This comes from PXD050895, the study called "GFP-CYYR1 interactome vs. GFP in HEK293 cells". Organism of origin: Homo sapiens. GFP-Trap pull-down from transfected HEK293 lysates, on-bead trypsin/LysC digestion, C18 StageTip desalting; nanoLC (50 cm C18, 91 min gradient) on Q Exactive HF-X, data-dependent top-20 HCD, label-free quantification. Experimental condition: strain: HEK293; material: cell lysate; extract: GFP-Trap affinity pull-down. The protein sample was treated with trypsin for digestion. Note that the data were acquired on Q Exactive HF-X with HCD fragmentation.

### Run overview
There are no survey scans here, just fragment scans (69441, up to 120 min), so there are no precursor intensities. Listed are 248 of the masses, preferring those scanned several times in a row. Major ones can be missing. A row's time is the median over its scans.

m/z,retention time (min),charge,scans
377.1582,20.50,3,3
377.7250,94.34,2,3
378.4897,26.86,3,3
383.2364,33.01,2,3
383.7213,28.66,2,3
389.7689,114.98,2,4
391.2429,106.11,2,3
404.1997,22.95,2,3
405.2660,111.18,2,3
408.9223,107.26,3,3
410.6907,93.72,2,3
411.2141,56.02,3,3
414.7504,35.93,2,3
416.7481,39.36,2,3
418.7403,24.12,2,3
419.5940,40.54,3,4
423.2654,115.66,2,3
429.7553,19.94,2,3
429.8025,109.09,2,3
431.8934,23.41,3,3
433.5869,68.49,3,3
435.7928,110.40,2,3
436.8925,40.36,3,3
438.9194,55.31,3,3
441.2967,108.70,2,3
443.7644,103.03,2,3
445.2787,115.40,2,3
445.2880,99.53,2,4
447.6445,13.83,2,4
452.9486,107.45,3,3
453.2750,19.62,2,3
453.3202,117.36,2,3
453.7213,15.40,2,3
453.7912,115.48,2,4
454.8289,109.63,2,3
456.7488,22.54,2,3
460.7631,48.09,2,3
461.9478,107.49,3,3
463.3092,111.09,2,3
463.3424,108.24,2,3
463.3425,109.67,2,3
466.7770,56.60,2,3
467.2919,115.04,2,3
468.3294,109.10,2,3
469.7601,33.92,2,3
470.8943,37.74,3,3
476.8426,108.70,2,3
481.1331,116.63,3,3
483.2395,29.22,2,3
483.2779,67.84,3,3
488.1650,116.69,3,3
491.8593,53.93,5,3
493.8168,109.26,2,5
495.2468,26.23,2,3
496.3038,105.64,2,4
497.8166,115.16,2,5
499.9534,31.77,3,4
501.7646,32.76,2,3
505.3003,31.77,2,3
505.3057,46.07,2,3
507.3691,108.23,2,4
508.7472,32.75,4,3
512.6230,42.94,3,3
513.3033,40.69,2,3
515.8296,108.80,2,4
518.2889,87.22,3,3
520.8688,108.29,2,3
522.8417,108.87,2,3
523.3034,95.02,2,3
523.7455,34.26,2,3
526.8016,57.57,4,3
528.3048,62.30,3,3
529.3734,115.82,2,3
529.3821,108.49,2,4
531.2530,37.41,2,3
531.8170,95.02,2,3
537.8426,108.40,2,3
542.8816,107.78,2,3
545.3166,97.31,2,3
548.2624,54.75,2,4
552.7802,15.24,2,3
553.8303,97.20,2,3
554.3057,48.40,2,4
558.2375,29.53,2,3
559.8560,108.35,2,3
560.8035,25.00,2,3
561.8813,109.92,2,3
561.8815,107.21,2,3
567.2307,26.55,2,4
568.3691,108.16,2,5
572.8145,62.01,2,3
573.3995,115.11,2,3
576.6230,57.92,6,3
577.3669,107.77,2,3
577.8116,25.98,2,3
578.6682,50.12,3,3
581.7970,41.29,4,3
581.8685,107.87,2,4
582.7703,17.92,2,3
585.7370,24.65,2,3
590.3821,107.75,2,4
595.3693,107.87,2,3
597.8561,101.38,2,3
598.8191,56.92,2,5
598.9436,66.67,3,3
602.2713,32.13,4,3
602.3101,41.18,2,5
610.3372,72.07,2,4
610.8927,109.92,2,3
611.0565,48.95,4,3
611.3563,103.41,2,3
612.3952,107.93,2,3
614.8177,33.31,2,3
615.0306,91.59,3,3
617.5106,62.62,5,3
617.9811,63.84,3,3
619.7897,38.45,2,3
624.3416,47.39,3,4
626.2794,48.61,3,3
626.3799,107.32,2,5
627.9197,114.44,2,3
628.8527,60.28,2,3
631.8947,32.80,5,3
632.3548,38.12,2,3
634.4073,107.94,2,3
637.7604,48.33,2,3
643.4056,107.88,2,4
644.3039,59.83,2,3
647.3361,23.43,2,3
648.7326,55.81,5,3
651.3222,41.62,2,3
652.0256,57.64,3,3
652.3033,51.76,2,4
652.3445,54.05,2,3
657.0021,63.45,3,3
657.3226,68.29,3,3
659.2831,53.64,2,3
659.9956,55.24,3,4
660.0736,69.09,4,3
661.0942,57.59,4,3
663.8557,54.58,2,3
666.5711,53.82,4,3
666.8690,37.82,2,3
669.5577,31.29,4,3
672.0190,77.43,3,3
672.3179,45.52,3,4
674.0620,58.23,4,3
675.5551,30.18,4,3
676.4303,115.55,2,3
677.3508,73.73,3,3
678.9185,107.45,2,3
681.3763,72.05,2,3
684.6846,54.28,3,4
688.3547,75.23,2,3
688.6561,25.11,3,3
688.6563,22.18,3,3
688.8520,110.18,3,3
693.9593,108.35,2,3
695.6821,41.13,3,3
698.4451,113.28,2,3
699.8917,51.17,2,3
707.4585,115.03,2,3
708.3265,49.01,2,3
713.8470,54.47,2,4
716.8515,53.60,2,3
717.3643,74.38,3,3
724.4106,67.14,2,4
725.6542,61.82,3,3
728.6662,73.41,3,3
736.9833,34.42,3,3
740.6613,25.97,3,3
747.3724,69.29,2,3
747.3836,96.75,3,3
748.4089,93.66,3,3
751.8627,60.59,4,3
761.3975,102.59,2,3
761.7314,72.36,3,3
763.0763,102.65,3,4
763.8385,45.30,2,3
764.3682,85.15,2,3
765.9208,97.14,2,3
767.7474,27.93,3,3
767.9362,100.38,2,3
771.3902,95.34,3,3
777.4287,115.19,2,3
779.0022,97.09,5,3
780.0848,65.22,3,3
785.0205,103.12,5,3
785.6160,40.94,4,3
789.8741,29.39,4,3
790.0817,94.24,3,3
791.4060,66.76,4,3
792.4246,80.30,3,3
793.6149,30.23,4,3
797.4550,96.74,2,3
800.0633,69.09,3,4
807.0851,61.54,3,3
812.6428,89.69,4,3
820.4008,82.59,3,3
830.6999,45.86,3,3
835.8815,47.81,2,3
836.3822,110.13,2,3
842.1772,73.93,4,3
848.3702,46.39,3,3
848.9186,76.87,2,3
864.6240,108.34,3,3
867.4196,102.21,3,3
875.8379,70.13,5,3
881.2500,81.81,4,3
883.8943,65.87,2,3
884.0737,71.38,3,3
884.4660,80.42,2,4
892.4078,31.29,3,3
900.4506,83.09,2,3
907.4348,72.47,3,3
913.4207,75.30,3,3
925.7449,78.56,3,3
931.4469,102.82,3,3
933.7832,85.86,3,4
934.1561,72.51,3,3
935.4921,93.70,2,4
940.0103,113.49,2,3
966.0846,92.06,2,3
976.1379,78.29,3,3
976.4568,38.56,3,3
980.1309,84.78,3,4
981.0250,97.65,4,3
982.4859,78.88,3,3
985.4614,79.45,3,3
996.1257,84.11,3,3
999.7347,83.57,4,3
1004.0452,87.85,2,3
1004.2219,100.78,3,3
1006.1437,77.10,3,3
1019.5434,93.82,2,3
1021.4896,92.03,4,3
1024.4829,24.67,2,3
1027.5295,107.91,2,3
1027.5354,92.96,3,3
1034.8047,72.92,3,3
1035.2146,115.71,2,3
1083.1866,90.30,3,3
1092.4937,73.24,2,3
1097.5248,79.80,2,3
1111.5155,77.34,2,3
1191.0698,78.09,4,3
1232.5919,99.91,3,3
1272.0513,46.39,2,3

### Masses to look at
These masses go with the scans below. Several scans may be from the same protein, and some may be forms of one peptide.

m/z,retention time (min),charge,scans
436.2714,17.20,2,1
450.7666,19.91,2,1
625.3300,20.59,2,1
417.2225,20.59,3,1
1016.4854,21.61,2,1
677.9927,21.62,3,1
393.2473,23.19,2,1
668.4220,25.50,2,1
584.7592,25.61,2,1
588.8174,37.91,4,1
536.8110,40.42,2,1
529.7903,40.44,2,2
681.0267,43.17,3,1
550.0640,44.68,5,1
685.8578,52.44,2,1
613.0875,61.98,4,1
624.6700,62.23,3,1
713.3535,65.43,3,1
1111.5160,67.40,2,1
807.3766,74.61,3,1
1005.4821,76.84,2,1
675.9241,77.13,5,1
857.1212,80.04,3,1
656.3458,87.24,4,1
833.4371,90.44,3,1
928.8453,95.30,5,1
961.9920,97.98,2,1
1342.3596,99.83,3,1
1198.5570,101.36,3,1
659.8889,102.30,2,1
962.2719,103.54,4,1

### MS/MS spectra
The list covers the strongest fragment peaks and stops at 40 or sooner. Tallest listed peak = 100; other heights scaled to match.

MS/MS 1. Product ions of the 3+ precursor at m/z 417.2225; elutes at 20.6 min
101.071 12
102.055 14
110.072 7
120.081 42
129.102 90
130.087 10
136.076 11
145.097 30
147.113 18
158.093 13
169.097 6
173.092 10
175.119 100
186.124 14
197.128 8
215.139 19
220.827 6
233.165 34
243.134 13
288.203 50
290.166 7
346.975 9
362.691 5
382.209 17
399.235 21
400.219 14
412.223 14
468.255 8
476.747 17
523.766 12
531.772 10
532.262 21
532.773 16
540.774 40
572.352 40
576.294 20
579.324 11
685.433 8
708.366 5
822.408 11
Candidates:
#1 GKELNEFREK (99%)
From: Prefoldin subunit 2 (PFDN2, Q9UHV9)
Marked peaks:
ion	m/z
imm E	102.055
imm F	120.081
y1-H2O	129.102
y1-NH3	130.087
y1	147.113
b2-NH3	169.097
b2	186.124
y4(2+)	290.166
y7(2+)	468.255
y8-H2O(2+)	523.766
y8(2+)	532.773
y4	579.324
y5	708.366
y6	822.408

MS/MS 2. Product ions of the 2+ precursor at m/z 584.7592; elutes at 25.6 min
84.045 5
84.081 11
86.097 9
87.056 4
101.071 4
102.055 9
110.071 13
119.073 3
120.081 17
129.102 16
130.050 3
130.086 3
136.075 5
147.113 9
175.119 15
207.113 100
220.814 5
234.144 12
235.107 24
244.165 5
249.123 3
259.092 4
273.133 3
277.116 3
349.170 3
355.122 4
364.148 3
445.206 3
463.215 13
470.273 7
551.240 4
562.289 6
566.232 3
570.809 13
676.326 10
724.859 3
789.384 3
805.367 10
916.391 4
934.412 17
Candidates:
#1 SFEENVNDSK (99%)
From: Zinc finger FYVE domain-containing protein 16 (ZFYVE16, Q7Z3T8)
Marked peaks:
ion	m/z
imm E-H2O	84.045
imm K-NH3	84.081
imm N	87.056
imm E	102.055
imm F	120.081
y1-H2O	129.102
y1-NH3	130.086
y1	147.113
a2	207.113
y2	234.144
b2	235.107
int. FE-CO	249.123
int. EE	259.092
y5-NH3(2+)	273.133
int. FE	277.116
y3	349.170
b3	364.148
y4-H2O	445.206
y4	463.215
y5	562.289
y6	676.326
y7	805.367
y8-H2O	916.391
y8	934.412

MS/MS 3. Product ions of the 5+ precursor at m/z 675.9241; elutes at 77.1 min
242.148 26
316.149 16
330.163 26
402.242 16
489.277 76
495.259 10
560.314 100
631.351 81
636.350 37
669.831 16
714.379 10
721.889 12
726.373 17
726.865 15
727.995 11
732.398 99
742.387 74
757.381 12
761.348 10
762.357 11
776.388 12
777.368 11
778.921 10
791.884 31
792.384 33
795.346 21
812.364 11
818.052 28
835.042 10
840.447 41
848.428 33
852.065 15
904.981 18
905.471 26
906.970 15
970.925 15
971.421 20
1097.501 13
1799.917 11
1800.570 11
Candidates:
#1 SDLQM(ox)AVLSFEKDDDHNGHIDFITAASNLR (90%)
From: Ubiquitin-like modifier-activating enzyme 6 (UBA6, A0AVT1)
Marked peaks:
ion	m/z
int. LQ	242.148
b3	316.149
y3	402.242
y4	489.277
y5	560.314
y6	631.351
y7	732.398
b7	761.348
b21(3+)	795.346

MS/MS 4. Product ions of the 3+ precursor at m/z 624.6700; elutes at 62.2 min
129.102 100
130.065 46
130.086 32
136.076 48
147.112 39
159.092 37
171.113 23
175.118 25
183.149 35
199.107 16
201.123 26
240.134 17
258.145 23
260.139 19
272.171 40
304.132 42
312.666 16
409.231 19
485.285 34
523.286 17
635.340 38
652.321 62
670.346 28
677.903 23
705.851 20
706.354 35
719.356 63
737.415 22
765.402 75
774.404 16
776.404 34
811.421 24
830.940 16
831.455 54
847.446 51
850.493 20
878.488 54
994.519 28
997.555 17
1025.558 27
Candidates:
#1 SRGFGFILFKDAASVEK (90%)
From: Heterogeneous nuclear ribonucleoprotein A/B (HNRNPAB, Q99729)
Marked peaks:
ion	m/z
y1-H2O	129.102
y1-NH3	130.086
y1	147.112
y2-H2O	258.145
b6	652.321
y7	719.356
b7	765.402
y8	847.446
a8	850.493
b8	878.488
y9	994.519
a9	997.555
b9	1025.558

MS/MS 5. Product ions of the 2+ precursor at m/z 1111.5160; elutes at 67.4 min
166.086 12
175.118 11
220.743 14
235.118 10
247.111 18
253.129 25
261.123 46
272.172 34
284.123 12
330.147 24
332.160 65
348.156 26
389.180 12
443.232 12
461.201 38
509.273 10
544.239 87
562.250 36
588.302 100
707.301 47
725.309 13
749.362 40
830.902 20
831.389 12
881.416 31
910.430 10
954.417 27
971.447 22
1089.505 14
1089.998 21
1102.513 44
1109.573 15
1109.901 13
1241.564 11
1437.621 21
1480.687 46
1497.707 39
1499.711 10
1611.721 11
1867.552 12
Candidates:
#1 (ac)-AFAETYPAASSLPNGDCGRPR (90%)
From: Adenylosuccinate synthetase isozyme 2 (ADSS2, P30520)
Marked peaks:
ion	m/z
y1	175.118
b2	261.123
y2	272.172
b3	332.160
int. FAE	348.156
b4	461.201
b5-H2O	544.239
b5	562.250
y5	588.302
b6-H2O	707.301
b6	725.309
y15(2+)	749.362
y16(2+)	830.902
y17(2+)	881.416
y9-NH3	954.417
y9	971.447
precursor-H2O(2+)	1102.513
y12-NH3	1241.564
y15-NH3	1480.687
y15	1497.707

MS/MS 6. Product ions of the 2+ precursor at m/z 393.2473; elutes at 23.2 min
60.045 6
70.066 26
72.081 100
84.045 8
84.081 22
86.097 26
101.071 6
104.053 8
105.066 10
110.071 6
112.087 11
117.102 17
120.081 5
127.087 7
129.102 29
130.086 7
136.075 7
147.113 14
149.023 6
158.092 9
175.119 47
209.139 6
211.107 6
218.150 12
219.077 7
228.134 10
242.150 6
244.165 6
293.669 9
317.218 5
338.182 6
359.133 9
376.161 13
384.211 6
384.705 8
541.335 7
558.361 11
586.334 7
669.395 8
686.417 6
Candidates:
#1 VQQLVAK (99%)
From: Lipid droplet-regulating VLDL assembly factor AUP1 (AUP1, Q9Y679)
Marked peaks:
ion	m/z
imm V	72.081
imm Q-NH3	84.045
imm K-NH3	84.081
imm L/I	86.097
imm Q	101.071
y1-H2O	129.102
y1-NH3	130.086
y1	147.113
b2-NH3	211.107
y2	218.150
b2	228.134
int. QL	242.150
y3	317.218
b3-H2O	338.182
y5-NH3	541.335
y5	558.361
y6-NH3	669.395
y6	686.417

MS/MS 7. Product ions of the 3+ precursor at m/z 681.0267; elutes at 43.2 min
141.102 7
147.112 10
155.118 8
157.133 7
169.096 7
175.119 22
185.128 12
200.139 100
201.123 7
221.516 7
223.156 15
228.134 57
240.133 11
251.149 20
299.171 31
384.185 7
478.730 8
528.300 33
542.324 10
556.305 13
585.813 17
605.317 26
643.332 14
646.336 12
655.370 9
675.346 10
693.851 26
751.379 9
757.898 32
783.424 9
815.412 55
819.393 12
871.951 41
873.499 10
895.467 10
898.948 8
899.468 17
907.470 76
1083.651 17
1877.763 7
Candidates:
#1 NIALDKTDDSNPREAILR (99%)
From: WD repeat-containing protein 70 (WDR70, Q9NW82)
Marked peaks:
ion	m/z
int. IA-CO	157.133
y1	175.119
int. IA	185.128
a2	200.139
b2	228.134
b3	299.171
y9(2+)	528.300
y10(2+)	585.813
y16(3+)	605.317
y11(2+)	643.332
b6	655.370
precursor-NH3(3+)	675.346
y12(2+)	693.851
y13(2+)	757.898
y14(2+)	815.412
y15(2+)	871.951
y16(2+)	907.470

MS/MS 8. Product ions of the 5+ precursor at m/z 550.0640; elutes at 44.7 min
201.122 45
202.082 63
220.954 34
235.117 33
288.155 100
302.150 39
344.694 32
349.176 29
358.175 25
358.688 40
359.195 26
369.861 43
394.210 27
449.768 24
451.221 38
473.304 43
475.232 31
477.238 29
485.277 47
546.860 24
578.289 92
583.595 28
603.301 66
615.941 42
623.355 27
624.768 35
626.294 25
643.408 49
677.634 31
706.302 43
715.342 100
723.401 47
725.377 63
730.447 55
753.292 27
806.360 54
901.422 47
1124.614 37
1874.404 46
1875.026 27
Candidates:
#1 GTHHGLLANPHSIYSEMWHTQSSR (99%)
From: Iron-sulfur clusters transporter ABCB7, mitochondrial (ABCB7, O75027)
Marked peaks:
ion	m/z
int. SI	201.122
int. PH	235.117
b6(2+)	302.150
y6-H2O(2+)	349.176
y6(2+)	358.175
b7(2+)	358.688
b8(2+)	394.210
y7(2+)	451.221
y4	477.238
y5	578.289
y14(3+)	583.595
b6	603.301
y15(3+)	615.941
y10(2+)	624.768
y17(3+)	677.634
y11(2+)	706.302
y6	715.342
y13(2+)	806.360
y7	901.422

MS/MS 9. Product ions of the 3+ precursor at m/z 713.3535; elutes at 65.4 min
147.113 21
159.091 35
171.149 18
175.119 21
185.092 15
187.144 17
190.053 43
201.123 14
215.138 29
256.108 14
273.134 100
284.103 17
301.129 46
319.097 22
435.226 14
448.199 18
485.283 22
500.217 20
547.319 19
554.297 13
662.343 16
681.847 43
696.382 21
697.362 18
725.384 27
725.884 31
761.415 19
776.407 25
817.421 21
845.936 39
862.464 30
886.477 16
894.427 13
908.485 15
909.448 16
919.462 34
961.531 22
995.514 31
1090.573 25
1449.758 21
Candidates:
#1 NWFGPSPYVEVTVDGQSKK (99%)
From: E3 ubiquitin-protein ligase Itchy homolog (ITCH, Q96J02)
Marked peaks:
ion	m/z
y1	147.113
imm W	159.091
int. PS	185.092
int. VT	201.123
a2	273.134
b2-NH3	284.103
b2	301.129
b3	448.199
y5	547.319
y6	662.343
y13(2+)	725.384
y13(2+)+i	725.884
y7	761.415
y15(2+)	817.421
y16(2+)	845.936
y8	862.464
y17(2+)	919.462
y9	961.531
y10	1090.573
y13	1449.758

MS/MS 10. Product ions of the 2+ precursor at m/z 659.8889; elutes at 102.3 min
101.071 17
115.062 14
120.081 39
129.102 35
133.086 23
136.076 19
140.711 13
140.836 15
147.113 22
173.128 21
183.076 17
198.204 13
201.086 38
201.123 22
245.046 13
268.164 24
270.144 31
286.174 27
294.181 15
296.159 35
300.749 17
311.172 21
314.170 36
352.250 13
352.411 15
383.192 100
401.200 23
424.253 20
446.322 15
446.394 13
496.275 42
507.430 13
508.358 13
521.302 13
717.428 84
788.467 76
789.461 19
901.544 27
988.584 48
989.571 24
Candidates: no confident match

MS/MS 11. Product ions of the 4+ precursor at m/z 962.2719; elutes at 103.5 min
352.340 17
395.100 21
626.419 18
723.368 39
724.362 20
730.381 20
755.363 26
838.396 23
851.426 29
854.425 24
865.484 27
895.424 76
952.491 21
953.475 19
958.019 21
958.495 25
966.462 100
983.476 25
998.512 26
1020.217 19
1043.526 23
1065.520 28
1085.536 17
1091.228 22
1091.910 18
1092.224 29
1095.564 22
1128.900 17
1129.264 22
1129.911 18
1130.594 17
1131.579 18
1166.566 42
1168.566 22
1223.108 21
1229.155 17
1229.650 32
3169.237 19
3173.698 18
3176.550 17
Candidates:
#1 LLIDRDPEGAVAHAQDVISDLLCNRIDISQLVITK picked at isotope +2 (35%)
#2 LLIDRDPEGAVAHAQDVISDLLCN(deam)RIDISQLVITK picked at isotope +1 (5%)
Deamidation and a 13C precursor both add about 1 Da.
From: DNA polymerase delta catalytic subunit (POLD1, P28340), if the peptide is right
Marked peaks (first sequence):
ion	m/z
b16(2+)	851.426
y23(3+)	865.484
b8	952.491
b30(3+)	1091.228
b31(3+)	1128.900
y31(3+)	1130.594
b23(2+)	1223.108
y22(2+)	1229.155
y22(2+)+i	1229.650

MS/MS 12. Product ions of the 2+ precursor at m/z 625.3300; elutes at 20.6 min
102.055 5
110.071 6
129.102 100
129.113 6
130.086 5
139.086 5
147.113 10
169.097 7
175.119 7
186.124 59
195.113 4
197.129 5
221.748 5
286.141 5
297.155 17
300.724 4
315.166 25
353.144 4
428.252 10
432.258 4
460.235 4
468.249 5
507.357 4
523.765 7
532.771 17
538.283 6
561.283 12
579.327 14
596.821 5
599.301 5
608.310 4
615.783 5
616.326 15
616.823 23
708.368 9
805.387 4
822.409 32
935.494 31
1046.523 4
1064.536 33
Same neutral mass as scan 1, at another charge and at about the same time. Shared peaks include that scan's b2, y1, y4, y5, y6, y7(2+) and y8(2+).
Candidates:
#1 GKELNEFREK (99%)
From: Prefoldin subunit 2 (PFDN2, Q9UHV9)
Marked peaks:
ion	m/z
imm E	102.055
y1-H2O	129.102
imm R	129.113
y1-NH3	130.086
y1	147.113
b2-NH3	169.097
b2	186.124
b3-H2O	297.155
b3	315.166
b4	428.252
y3	432.258
y7(2+)	468.249
y8-H2O(2+)	523.765
y8(2+)	532.771
y4	579.327
y9(2+)	596.821
precursor-H2O(2+)	616.326
precursor-NH3(2+)	616.823
y5	708.368
y6-NH3	805.387
y6	822.409
y7	935.494
y8-H2O	1046.523
y8	1064.536

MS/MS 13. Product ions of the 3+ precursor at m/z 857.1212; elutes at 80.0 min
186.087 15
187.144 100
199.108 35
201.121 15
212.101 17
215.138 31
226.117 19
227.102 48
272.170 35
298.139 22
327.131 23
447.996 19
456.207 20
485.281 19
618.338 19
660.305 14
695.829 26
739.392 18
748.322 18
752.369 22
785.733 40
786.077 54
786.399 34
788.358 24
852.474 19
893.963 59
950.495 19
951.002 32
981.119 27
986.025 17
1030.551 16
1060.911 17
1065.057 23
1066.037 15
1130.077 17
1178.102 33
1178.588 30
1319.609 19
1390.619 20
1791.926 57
Candidates:
#1 TIPEASALGLILADSDEASGKGNLAR (90%)
From: PAN2-PAN3 deadenylation complex catalytic subunit PAN2 (PAN2, Q504Q3)
Marked peaks:
ion	m/z
a2	187.144
b2	215.138
int. PEA	298.139
int. PEASA	456.207
y13(2+)	660.305
y14(2+)	695.829
y15(2+)	752.369
y24(3+)	785.733
y18(2+)	893.963
y19(2+)	950.495
y19(2+)+i	951.002
y20(2+)	986.025
y22(2+)	1065.057
y24(2+)	1178.102
y13	1319.609

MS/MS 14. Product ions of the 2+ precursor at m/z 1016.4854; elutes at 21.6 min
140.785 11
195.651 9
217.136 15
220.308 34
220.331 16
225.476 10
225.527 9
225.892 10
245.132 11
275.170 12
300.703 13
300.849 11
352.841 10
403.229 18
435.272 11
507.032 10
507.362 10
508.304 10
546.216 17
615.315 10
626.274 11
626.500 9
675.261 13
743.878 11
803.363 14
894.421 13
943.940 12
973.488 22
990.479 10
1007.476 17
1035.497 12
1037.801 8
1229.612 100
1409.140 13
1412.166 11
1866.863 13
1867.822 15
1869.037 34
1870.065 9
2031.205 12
Candidates:
#1 LMGEDEKPAAKENSEGAGAK (90%)
From: Prefoldin subunit 2 (PFDN2, Q9UHV9)
Marked peaks:
ion	m/z
a2	217.136
b2	245.132
y3	275.170
y5	403.229
b5	546.216
y13(2+)	615.315
b6	675.261
y15(2+)	743.878
b7	803.363
y18(2+)	894.421
y10	990.479
precursor-H2O(2+)	1007.476
y13	1229.612
b19-H2O	1867.822

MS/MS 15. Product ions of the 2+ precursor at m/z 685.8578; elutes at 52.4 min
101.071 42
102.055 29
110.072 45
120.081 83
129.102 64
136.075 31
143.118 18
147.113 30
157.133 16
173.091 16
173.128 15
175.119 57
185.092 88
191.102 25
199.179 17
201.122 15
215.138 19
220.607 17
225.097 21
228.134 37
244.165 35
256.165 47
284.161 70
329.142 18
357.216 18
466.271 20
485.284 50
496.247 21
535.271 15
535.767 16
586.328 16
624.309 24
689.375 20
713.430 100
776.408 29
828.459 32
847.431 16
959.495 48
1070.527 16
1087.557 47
Candidates:
#1 (ac)-AAVQMDPELAKR (99%)
From: Protein AAR2 homolog (AAR2, Q9Y312)
Marked peaks:
ion	m/z
imm Q	101.071
imm E	102.055
y1	175.119
b2	185.092
int. VQ	228.134
a3	256.165
b3	284.161
y6(2+)	357.216
y9-H2O(2+)	535.271
y9-NH3(2+)	535.767
y6	713.430
y7	828.459
y8	959.495
y9-NH3	1070.527
y9	1087.557

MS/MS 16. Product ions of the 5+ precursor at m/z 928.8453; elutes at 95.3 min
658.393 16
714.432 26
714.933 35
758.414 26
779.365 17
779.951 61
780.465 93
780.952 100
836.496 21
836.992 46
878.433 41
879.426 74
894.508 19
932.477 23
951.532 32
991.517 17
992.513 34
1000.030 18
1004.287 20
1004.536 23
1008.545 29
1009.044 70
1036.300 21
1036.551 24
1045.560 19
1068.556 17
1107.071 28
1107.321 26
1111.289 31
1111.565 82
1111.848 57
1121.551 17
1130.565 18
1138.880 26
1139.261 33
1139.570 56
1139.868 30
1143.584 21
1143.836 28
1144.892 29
Candidates: no confident match

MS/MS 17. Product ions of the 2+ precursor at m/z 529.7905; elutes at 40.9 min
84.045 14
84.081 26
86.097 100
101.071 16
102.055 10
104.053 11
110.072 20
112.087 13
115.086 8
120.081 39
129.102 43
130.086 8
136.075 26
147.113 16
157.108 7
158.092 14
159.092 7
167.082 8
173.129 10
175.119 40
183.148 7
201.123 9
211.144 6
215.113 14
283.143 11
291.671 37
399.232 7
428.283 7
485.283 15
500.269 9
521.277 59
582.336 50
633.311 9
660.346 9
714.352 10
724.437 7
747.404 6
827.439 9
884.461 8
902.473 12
Candidates:
#1 RLEEWLGR (99%)
From: Methionine--tRNA ligase, cytoplasmic (MARS1, P56192)
Marked peaks:
ion	m/z
imm E-H2O	84.045
imm L/I	86.097
imm E	102.055
imm R-NH3	112.087
y1-H2O	157.108
y1-NH3	158.092
imm W	159.092
y1	175.119
y2-NH3	215.113
b3	399.232
precursor-NH3(2+)	521.277
y5	660.346
b5	714.352
b6	827.439
b7	884.461
y7	902.473

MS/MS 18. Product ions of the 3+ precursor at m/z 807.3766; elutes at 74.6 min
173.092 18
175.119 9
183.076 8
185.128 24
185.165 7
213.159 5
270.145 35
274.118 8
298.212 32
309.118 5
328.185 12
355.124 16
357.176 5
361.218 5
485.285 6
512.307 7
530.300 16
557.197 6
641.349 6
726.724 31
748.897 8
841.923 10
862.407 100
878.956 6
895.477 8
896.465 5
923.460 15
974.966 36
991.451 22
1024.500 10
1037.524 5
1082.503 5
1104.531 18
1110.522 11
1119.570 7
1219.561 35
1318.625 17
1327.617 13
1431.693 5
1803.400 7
Candidates:
#1 EAGDVCYADVYRDGTGVVEFVR (90%)
From: Serine/arginine-rich splicing factor 1 (SRSF1, Q07955)
Marked peaks:
ion	m/z
a2	173.092
y1	175.119
b2-H2O	183.076
int. VVE	328.185
b4-H2O	355.124
b6-H2O	557.197
y13(2+)	748.897
y15(2+)	841.923
y16(2+)	923.460
y17(2+)	974.966
y18(2+)	1024.500
y20(2+)	1110.522

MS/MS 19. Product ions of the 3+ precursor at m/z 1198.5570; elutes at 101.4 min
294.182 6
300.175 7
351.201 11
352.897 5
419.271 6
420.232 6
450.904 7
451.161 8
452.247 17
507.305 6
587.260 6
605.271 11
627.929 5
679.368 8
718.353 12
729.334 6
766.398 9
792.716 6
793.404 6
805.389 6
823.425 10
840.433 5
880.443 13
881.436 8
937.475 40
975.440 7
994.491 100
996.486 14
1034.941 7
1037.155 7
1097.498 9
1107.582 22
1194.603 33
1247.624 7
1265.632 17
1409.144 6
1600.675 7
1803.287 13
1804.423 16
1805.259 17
Candidates:
#1 VGWFDLSTSGSSFDNGPSSASELASLGGGGSGGLTGFK (90%)
From: Regulation of nuclear pre-mRNA domain-containing protein 2 (RPRD2, Q5VT52)
Marked peaks:
ion	m/z
y2	294.182
y3	351.201
y4	452.247
b5-H2O	587.260
b5	605.271
y7	679.368
b6	718.353
y8	766.398
b7	805.389
y9	823.425
y10	880.443
y11	937.475
b9-H2O	975.440
y12	994.491
y13	1107.582
y14	1194.603
y15-H2O	1247.624
y15	1265.632
b15	1600.675

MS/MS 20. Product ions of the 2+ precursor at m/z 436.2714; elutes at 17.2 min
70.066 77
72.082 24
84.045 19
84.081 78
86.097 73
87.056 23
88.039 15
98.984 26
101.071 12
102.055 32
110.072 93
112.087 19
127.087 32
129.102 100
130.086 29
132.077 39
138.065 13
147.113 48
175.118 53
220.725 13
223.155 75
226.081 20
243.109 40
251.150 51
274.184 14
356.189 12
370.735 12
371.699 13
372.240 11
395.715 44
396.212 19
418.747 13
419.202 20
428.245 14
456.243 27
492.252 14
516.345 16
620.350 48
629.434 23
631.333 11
Candidates:
#1 NQLIQKK (95%)
From: Glutaryl-CoA dehydrogenase, mitochondrial (GCDH, Q92947)
Marked peaks:
ion	m/z
imm Q-NH3	84.045
imm K-NH3	84.081
imm L/I	86.097
a1	87.056
imm Q	101.071
y1-H2O	129.102
y1-NH3	130.086
y1	147.113
b2-NH3	226.081
b2	243.109
b3	356.189
y6-NH3(2+)	370.735
y4	516.345
y5	629.434

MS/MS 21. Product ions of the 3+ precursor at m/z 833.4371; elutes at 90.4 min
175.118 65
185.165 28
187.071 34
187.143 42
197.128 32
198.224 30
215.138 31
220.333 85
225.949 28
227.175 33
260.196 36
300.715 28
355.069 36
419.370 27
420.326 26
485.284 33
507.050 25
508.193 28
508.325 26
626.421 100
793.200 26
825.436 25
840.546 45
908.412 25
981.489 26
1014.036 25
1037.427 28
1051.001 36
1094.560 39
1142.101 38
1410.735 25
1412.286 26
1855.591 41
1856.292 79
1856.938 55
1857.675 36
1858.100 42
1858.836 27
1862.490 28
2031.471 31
Candidates: unassigned

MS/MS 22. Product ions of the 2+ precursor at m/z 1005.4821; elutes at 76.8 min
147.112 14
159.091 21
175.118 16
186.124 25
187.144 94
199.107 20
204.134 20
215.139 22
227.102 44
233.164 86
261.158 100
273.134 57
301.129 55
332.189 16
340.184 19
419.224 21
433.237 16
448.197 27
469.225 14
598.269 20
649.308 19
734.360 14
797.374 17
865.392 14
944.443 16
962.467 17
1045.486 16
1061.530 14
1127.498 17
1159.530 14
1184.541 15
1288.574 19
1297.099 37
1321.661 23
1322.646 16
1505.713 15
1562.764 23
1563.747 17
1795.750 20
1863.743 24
Compared with scan 9, this peptide measures about 128.09 Da lighter. Recurring here: scan 9's b2, b3 and y1. Moved by the same mass: that scan's y5 to 419.224 (y4 here), y8 to 734.360 (y7 here), y10 to 962.467 (y9 here), y13 to 1321.661 (y12 here).
Candidates:
#1 NWFGPSPYVEVTVDGQSK (90%)
From: E3 ubiquitin-protein ligase Itchy homolog (ITCH, Q96J02)
Marked peaks:
ion	m/z
y1	147.112
imm W	159.091
a2	273.134
b2	301.129
y4	419.224
b3	448.197
y7	734.360
y9	962.467
y10	1061.530
b10-H2O	1159.530
y12	1321.661
y15	1562.764

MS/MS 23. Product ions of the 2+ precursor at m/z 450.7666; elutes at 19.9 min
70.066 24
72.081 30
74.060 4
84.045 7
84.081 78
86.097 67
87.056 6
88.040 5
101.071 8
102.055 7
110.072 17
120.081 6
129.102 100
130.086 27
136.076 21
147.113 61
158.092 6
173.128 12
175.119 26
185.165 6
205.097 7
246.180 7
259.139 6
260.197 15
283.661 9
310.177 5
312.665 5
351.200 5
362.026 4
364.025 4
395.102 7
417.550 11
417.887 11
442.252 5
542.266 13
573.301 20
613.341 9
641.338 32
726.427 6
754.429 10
Candidates:
#1 NRAEAVLK (90%)
From: Ubiquitin-like modifier-activating enzyme 6 (UBA6, A0AVT1)
Marked peaks:
ion	m/z
imm V	72.081
imm E-H2O	84.045
imm K-NH3	84.081
imm L/I	86.097
a1	87.056
imm E	102.055
y1-H2O	129.102
y1-NH3	130.086
y1	147.113
y2	260.197
b6-NH3(2+)	312.665
precursor-NH3(2+)	442.252
b5	542.266
a6	613.341
b6	641.338
a7	726.427
b7	754.429

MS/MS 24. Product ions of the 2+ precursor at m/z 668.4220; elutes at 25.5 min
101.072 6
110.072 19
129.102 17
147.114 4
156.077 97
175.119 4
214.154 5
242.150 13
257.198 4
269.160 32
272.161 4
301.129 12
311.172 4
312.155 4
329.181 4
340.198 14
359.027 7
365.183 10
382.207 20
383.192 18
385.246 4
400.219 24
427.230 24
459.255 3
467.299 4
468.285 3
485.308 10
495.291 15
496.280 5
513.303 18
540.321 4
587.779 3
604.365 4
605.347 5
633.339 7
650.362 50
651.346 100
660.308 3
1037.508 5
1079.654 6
Candidates:
#1 KKPTPVLLPQSK (90%)
From: Translocation protein SEC63 homolog (SEC63, Q9UGP8)
Marked peaks:
ion	m/z
imm Q	101.072
y1-H2O	129.102
y1	147.114
b2	257.198
y4	459.255
y10(2+)	540.321
y11(2+)	604.365
y10	1079.654

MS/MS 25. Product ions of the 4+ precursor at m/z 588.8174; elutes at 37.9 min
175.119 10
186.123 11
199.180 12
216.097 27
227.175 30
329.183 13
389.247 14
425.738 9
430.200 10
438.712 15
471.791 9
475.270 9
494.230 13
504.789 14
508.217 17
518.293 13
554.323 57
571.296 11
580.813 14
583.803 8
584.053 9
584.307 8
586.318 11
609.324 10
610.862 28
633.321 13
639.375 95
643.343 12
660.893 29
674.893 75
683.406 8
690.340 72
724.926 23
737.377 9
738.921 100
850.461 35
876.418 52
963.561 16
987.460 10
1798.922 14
Candidates:
#1 ARPGGNRVTVVLGAQWGDEGKGK (90%)
From: Adenylosuccinate synthetase isozyme 2 (ADSS2, P30520)
Marked peaks:
ion	m/z
y2-H2O	186.123
y4	389.247
y8-NH3(2+)	430.200
y8(2+)	438.712
y9-NH3(2+)	494.230
b10(2+)	504.789
y5	518.293
b11(2+)	554.323
b12(2+)	610.862
y6	633.321
b13(2+)	639.375
b14(2+)	674.893
y7	690.340
b15(2+)	738.921
y8	876.418
y9-NH3	987.460

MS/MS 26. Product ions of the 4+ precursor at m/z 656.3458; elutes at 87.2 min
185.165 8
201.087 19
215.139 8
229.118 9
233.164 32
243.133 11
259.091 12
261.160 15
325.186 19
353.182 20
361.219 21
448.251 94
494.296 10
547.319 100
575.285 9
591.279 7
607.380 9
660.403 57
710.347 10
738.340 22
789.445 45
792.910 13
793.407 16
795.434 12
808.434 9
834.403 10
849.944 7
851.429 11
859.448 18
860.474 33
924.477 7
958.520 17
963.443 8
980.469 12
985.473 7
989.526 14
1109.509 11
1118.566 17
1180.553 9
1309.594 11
Candidates:
#1 KLPENWTDTRETLLEGMLFSLK picked at isotope +1 (55%)
From: Low density lipoprotein receptor adapter protein 1 (LDLRAP1, Q5SW96), if the peptide is right
Marked peaks:
ion	m/z
y4	494.296
y5	607.380
b13(2+)	792.910
b13(2+)+i	793.407
y7	795.434
b7-H2O	851.429
y8	924.477

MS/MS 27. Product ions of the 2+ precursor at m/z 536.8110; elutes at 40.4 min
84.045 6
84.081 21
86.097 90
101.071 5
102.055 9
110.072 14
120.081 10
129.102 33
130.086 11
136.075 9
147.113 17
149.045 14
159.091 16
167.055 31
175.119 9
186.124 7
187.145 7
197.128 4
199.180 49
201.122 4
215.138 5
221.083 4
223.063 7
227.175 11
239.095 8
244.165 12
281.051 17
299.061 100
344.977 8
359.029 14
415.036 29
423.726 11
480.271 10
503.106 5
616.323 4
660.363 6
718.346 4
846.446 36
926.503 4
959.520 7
Candidates:
#1 LLWERVEK (95%)
From: Mitogen-activated protein kinase kinase kinase kinase 4 (MAP4K4, O95819)
Marked peaks:
ion	m/z
imm E-H2O	84.045
imm K-NH3	84.081
imm L/I	86.097
imm E	102.055
y1-H2O	129.102
y1-NH3	130.086
y1	147.113
imm W	159.091
a2	199.180
b2	227.175
y6(2+)	423.726
y7(2+)	480.271
y5	660.363
y6	846.446
b7	926.503
y7	959.520

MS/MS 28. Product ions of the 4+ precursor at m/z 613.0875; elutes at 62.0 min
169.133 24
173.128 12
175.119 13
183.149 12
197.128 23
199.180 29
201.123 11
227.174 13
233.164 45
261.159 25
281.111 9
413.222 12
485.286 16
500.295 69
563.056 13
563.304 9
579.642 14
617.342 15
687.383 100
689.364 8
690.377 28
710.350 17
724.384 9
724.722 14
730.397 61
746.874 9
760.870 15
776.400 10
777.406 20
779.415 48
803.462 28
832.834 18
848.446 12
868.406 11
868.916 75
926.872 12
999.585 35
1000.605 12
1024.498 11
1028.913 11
Candidates:
#1 IFEPILGEGRAEAVLLRGDHTR (90%)
From: DNA polymerase delta catalytic subunit (POLD1, P28340)
Marked peaks:
ion	m/z
y1	175.119
a2	233.164
b2	261.159
y3	413.222
y16(3+)	579.642
y17(3+)	617.342
y19(3+)	687.383
y20(3+)	730.397
y21(3+)	779.415

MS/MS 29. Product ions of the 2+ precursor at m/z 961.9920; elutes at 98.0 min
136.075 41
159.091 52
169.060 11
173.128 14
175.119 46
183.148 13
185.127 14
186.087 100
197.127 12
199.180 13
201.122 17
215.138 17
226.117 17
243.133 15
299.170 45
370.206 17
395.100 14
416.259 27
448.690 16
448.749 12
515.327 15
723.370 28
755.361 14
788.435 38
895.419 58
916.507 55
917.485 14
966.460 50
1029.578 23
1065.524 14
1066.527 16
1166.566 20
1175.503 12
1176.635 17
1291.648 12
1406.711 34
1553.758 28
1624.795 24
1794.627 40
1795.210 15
Candidates:
#1 GQIAFDDFIQGCIVLQR (99%)
From: Programmed cell death protein 6 (PDCD6, O75340)
Marked peaks:
ion	m/z
b2-NH3	169.060
y1	175.119
int. IA	185.127
b2	186.087
b3	299.170
b4	370.206
y3	416.259
y4	515.327
y7	788.435
y8	916.507
y9	1029.578
y10	1176.635
y11	1291.648
y12	1406.711
y13	1553.758
y14	1624.795

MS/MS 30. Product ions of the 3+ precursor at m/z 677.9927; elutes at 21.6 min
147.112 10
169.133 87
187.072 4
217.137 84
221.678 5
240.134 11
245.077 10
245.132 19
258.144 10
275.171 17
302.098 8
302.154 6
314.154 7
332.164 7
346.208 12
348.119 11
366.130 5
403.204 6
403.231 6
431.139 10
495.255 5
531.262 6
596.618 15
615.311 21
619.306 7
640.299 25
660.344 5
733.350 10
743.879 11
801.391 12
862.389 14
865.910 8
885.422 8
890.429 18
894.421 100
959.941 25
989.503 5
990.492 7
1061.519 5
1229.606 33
The same neutral mass as scan 14, in a different charge state and at about the same time. The peaks in common include that scan's b2, y3, y5, y10, y13, y13(2+), y15(2+) and y18(2+).
Candidates:
#1 LMGEDEKPAAKENSEGAGAK (99%)
From: Prefoldin subunit 2 (PFDN2, Q9UHV9)
Marked peaks:
ion	m/z
y1	147.112
int. GE	187.072
a2	217.137
int. PAA	240.134
int. ED	245.077
b2	245.132
y3-NH3	258.144
y3	275.171
int. GED	302.098
b3	302.154
y4	346.208
y5	403.231
int. GEDE	431.139
y11(2+)	531.262
y18(3+)	596.618
y13(2+)	615.311
y7	619.306
y19(3+)	640.299
y8	733.350
y15(2+)	743.879
y16(2+)	801.391
y9	862.389
y17(2+)	865.910
y18-H2O(2+)	885.422
y18(2+)	894.421
y19(2+)	959.941
y10	990.492
y11	1061.519
y13	1229.606

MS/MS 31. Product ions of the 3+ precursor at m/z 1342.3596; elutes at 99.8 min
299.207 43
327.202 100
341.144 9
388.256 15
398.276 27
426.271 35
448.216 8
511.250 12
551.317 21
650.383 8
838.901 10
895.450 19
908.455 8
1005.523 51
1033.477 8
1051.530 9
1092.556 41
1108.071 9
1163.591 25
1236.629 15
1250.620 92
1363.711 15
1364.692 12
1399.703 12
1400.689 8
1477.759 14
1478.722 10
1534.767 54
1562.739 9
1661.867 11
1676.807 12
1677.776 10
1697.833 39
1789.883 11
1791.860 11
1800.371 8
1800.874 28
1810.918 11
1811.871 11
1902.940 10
Candidates:
#1 AVGVVPQDAVLFHNTIYYNLLYGNISASPEEVYAVAK (90%)
From: Iron-sulfur clusters transporter ABCB7, mitochondrial (ABCB7, O75027)
Marked peaks:
ion	m/z
y3-H2O	299.207
b4	327.202
int. PQD	341.144
y4	388.256
a5	398.276
b5	426.271
int. LYGN	448.216
int. PQDAV	511.250
y5	551.317
y6	650.383
y8	908.455
y9	1005.523
b19(2+)	1051.530
y10	1092.556
b20(2+)	1108.071
y11	1163.591
y12	1250.620
y13	1363.711
y14	1477.759
y15	1534.767
y16	1697.833
y17	1810.918

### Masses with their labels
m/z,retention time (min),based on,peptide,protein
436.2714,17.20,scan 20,NQLIQKK,GCDH
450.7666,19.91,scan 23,NRAEAVLK,UBA6
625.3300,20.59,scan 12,GKELNEFREK,PFDN2
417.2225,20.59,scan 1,GKELNEFREK,PFDN2
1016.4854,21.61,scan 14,LMGEDEKPAAKENSEGAGAK,PFDN2
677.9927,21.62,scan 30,LMGEDEKPAAKENSEGAGAK,PFDN2
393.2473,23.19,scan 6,VQQLVAK,AUP1
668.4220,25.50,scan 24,KKPTPVLLPQSK,SEC63
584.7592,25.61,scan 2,SFEENVNDSK,ZFYVE16
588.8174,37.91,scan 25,ARPGGNRVTVVLGAQWGDEGKGK,ADSS2
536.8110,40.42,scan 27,LLWERVEK,MAP4K4
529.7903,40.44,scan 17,RLEEWLGR,MARS1
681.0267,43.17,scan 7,NIALDKTDDSNPREAILR,WDR70
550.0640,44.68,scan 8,GTHHGLLANPHSIYSEMWHTQSSR,ABCB7
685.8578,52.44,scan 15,(ac)-AAVQMDPELAKR,AAR2
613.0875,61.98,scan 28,IFEPILGEGRAEAVLLRGDHTR,POLD1
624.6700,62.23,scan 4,SRGFGFILFKDAASVEK,HNRNPAB
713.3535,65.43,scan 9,NWFGPSPYVEVTVDGQSKK,ITCH
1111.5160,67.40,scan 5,(ac)-AFAETYPAASSLPNGDCGRPR,ADSS2
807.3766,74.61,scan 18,EAGDVCYADVYRDGTGVVEFVR,SRSF1
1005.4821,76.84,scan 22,NWFGPSPYVEVTVDGQSK,ITCH
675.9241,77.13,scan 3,SDLQM(ox)AVLSFEKDDDHNGHIDFITAASNLR,UBA6
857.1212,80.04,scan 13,TIPEASALGLILADSDEASGKGNLAR,PAN2
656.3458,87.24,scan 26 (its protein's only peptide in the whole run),KLPENWTDTRETLLEGMLFSLK picked at isotope +1 (uncertain),"LDLRAP1, if the peptide is right (rests on one peptide)"
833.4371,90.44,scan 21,unlabelled,-
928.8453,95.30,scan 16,unlabelled,-
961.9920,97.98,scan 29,GQIAFDDFIQGCIVLQR,PDCD6
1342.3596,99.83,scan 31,AVGVVPQDAVLFHNTIYYNLLYGNISASPEEVYAVAK,ABCB7
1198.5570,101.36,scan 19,VGWFDLSTSGSSFDNGPSSASELASLGGGGSGGLTGFK,RPRD2
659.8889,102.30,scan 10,unlabelled,-
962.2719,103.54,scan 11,LLIDRDPEGAVAHAQDVISDLLCNRIDISQLVITK picked at isotope +2 (only a guess),"POLD1, if the peptide is right"

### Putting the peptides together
- Scans 1, 12, 14 and 30: 2 peptides of Prefoldin subunit 2 (PFDN2, Q9UHV9). These scans cover residues 112-121 and 126-145 of its 154 residues.
- Scans 3 and 23: 2 peptides of Ubiquitin-like modifier-activating enzyme 6 (UBA6, A0AVT1). These scans cover residues 117-124 and 840-869 of its 1052 residues.
- Scans 5 and 25: 2 peptides of Adenylosuccinate synthetase isozyme 2 (ADSS2, P30520). These scans cover residues 2-45 of its 456 residues.
- Scans 8 and 31: 2 peptides of Iron-sulfur clusters transporter ABCB7, mitochondrial (ABCB7, O75027). These scans cover residues 547-583 and 688-711 of its 752 residues.
- Scans 9 and 22: 2 peptides of E3 ubiquitin-protein ligase Itchy homolog (ITCH, Q96J02). These scans cover residues 35-53 of its 903 residues.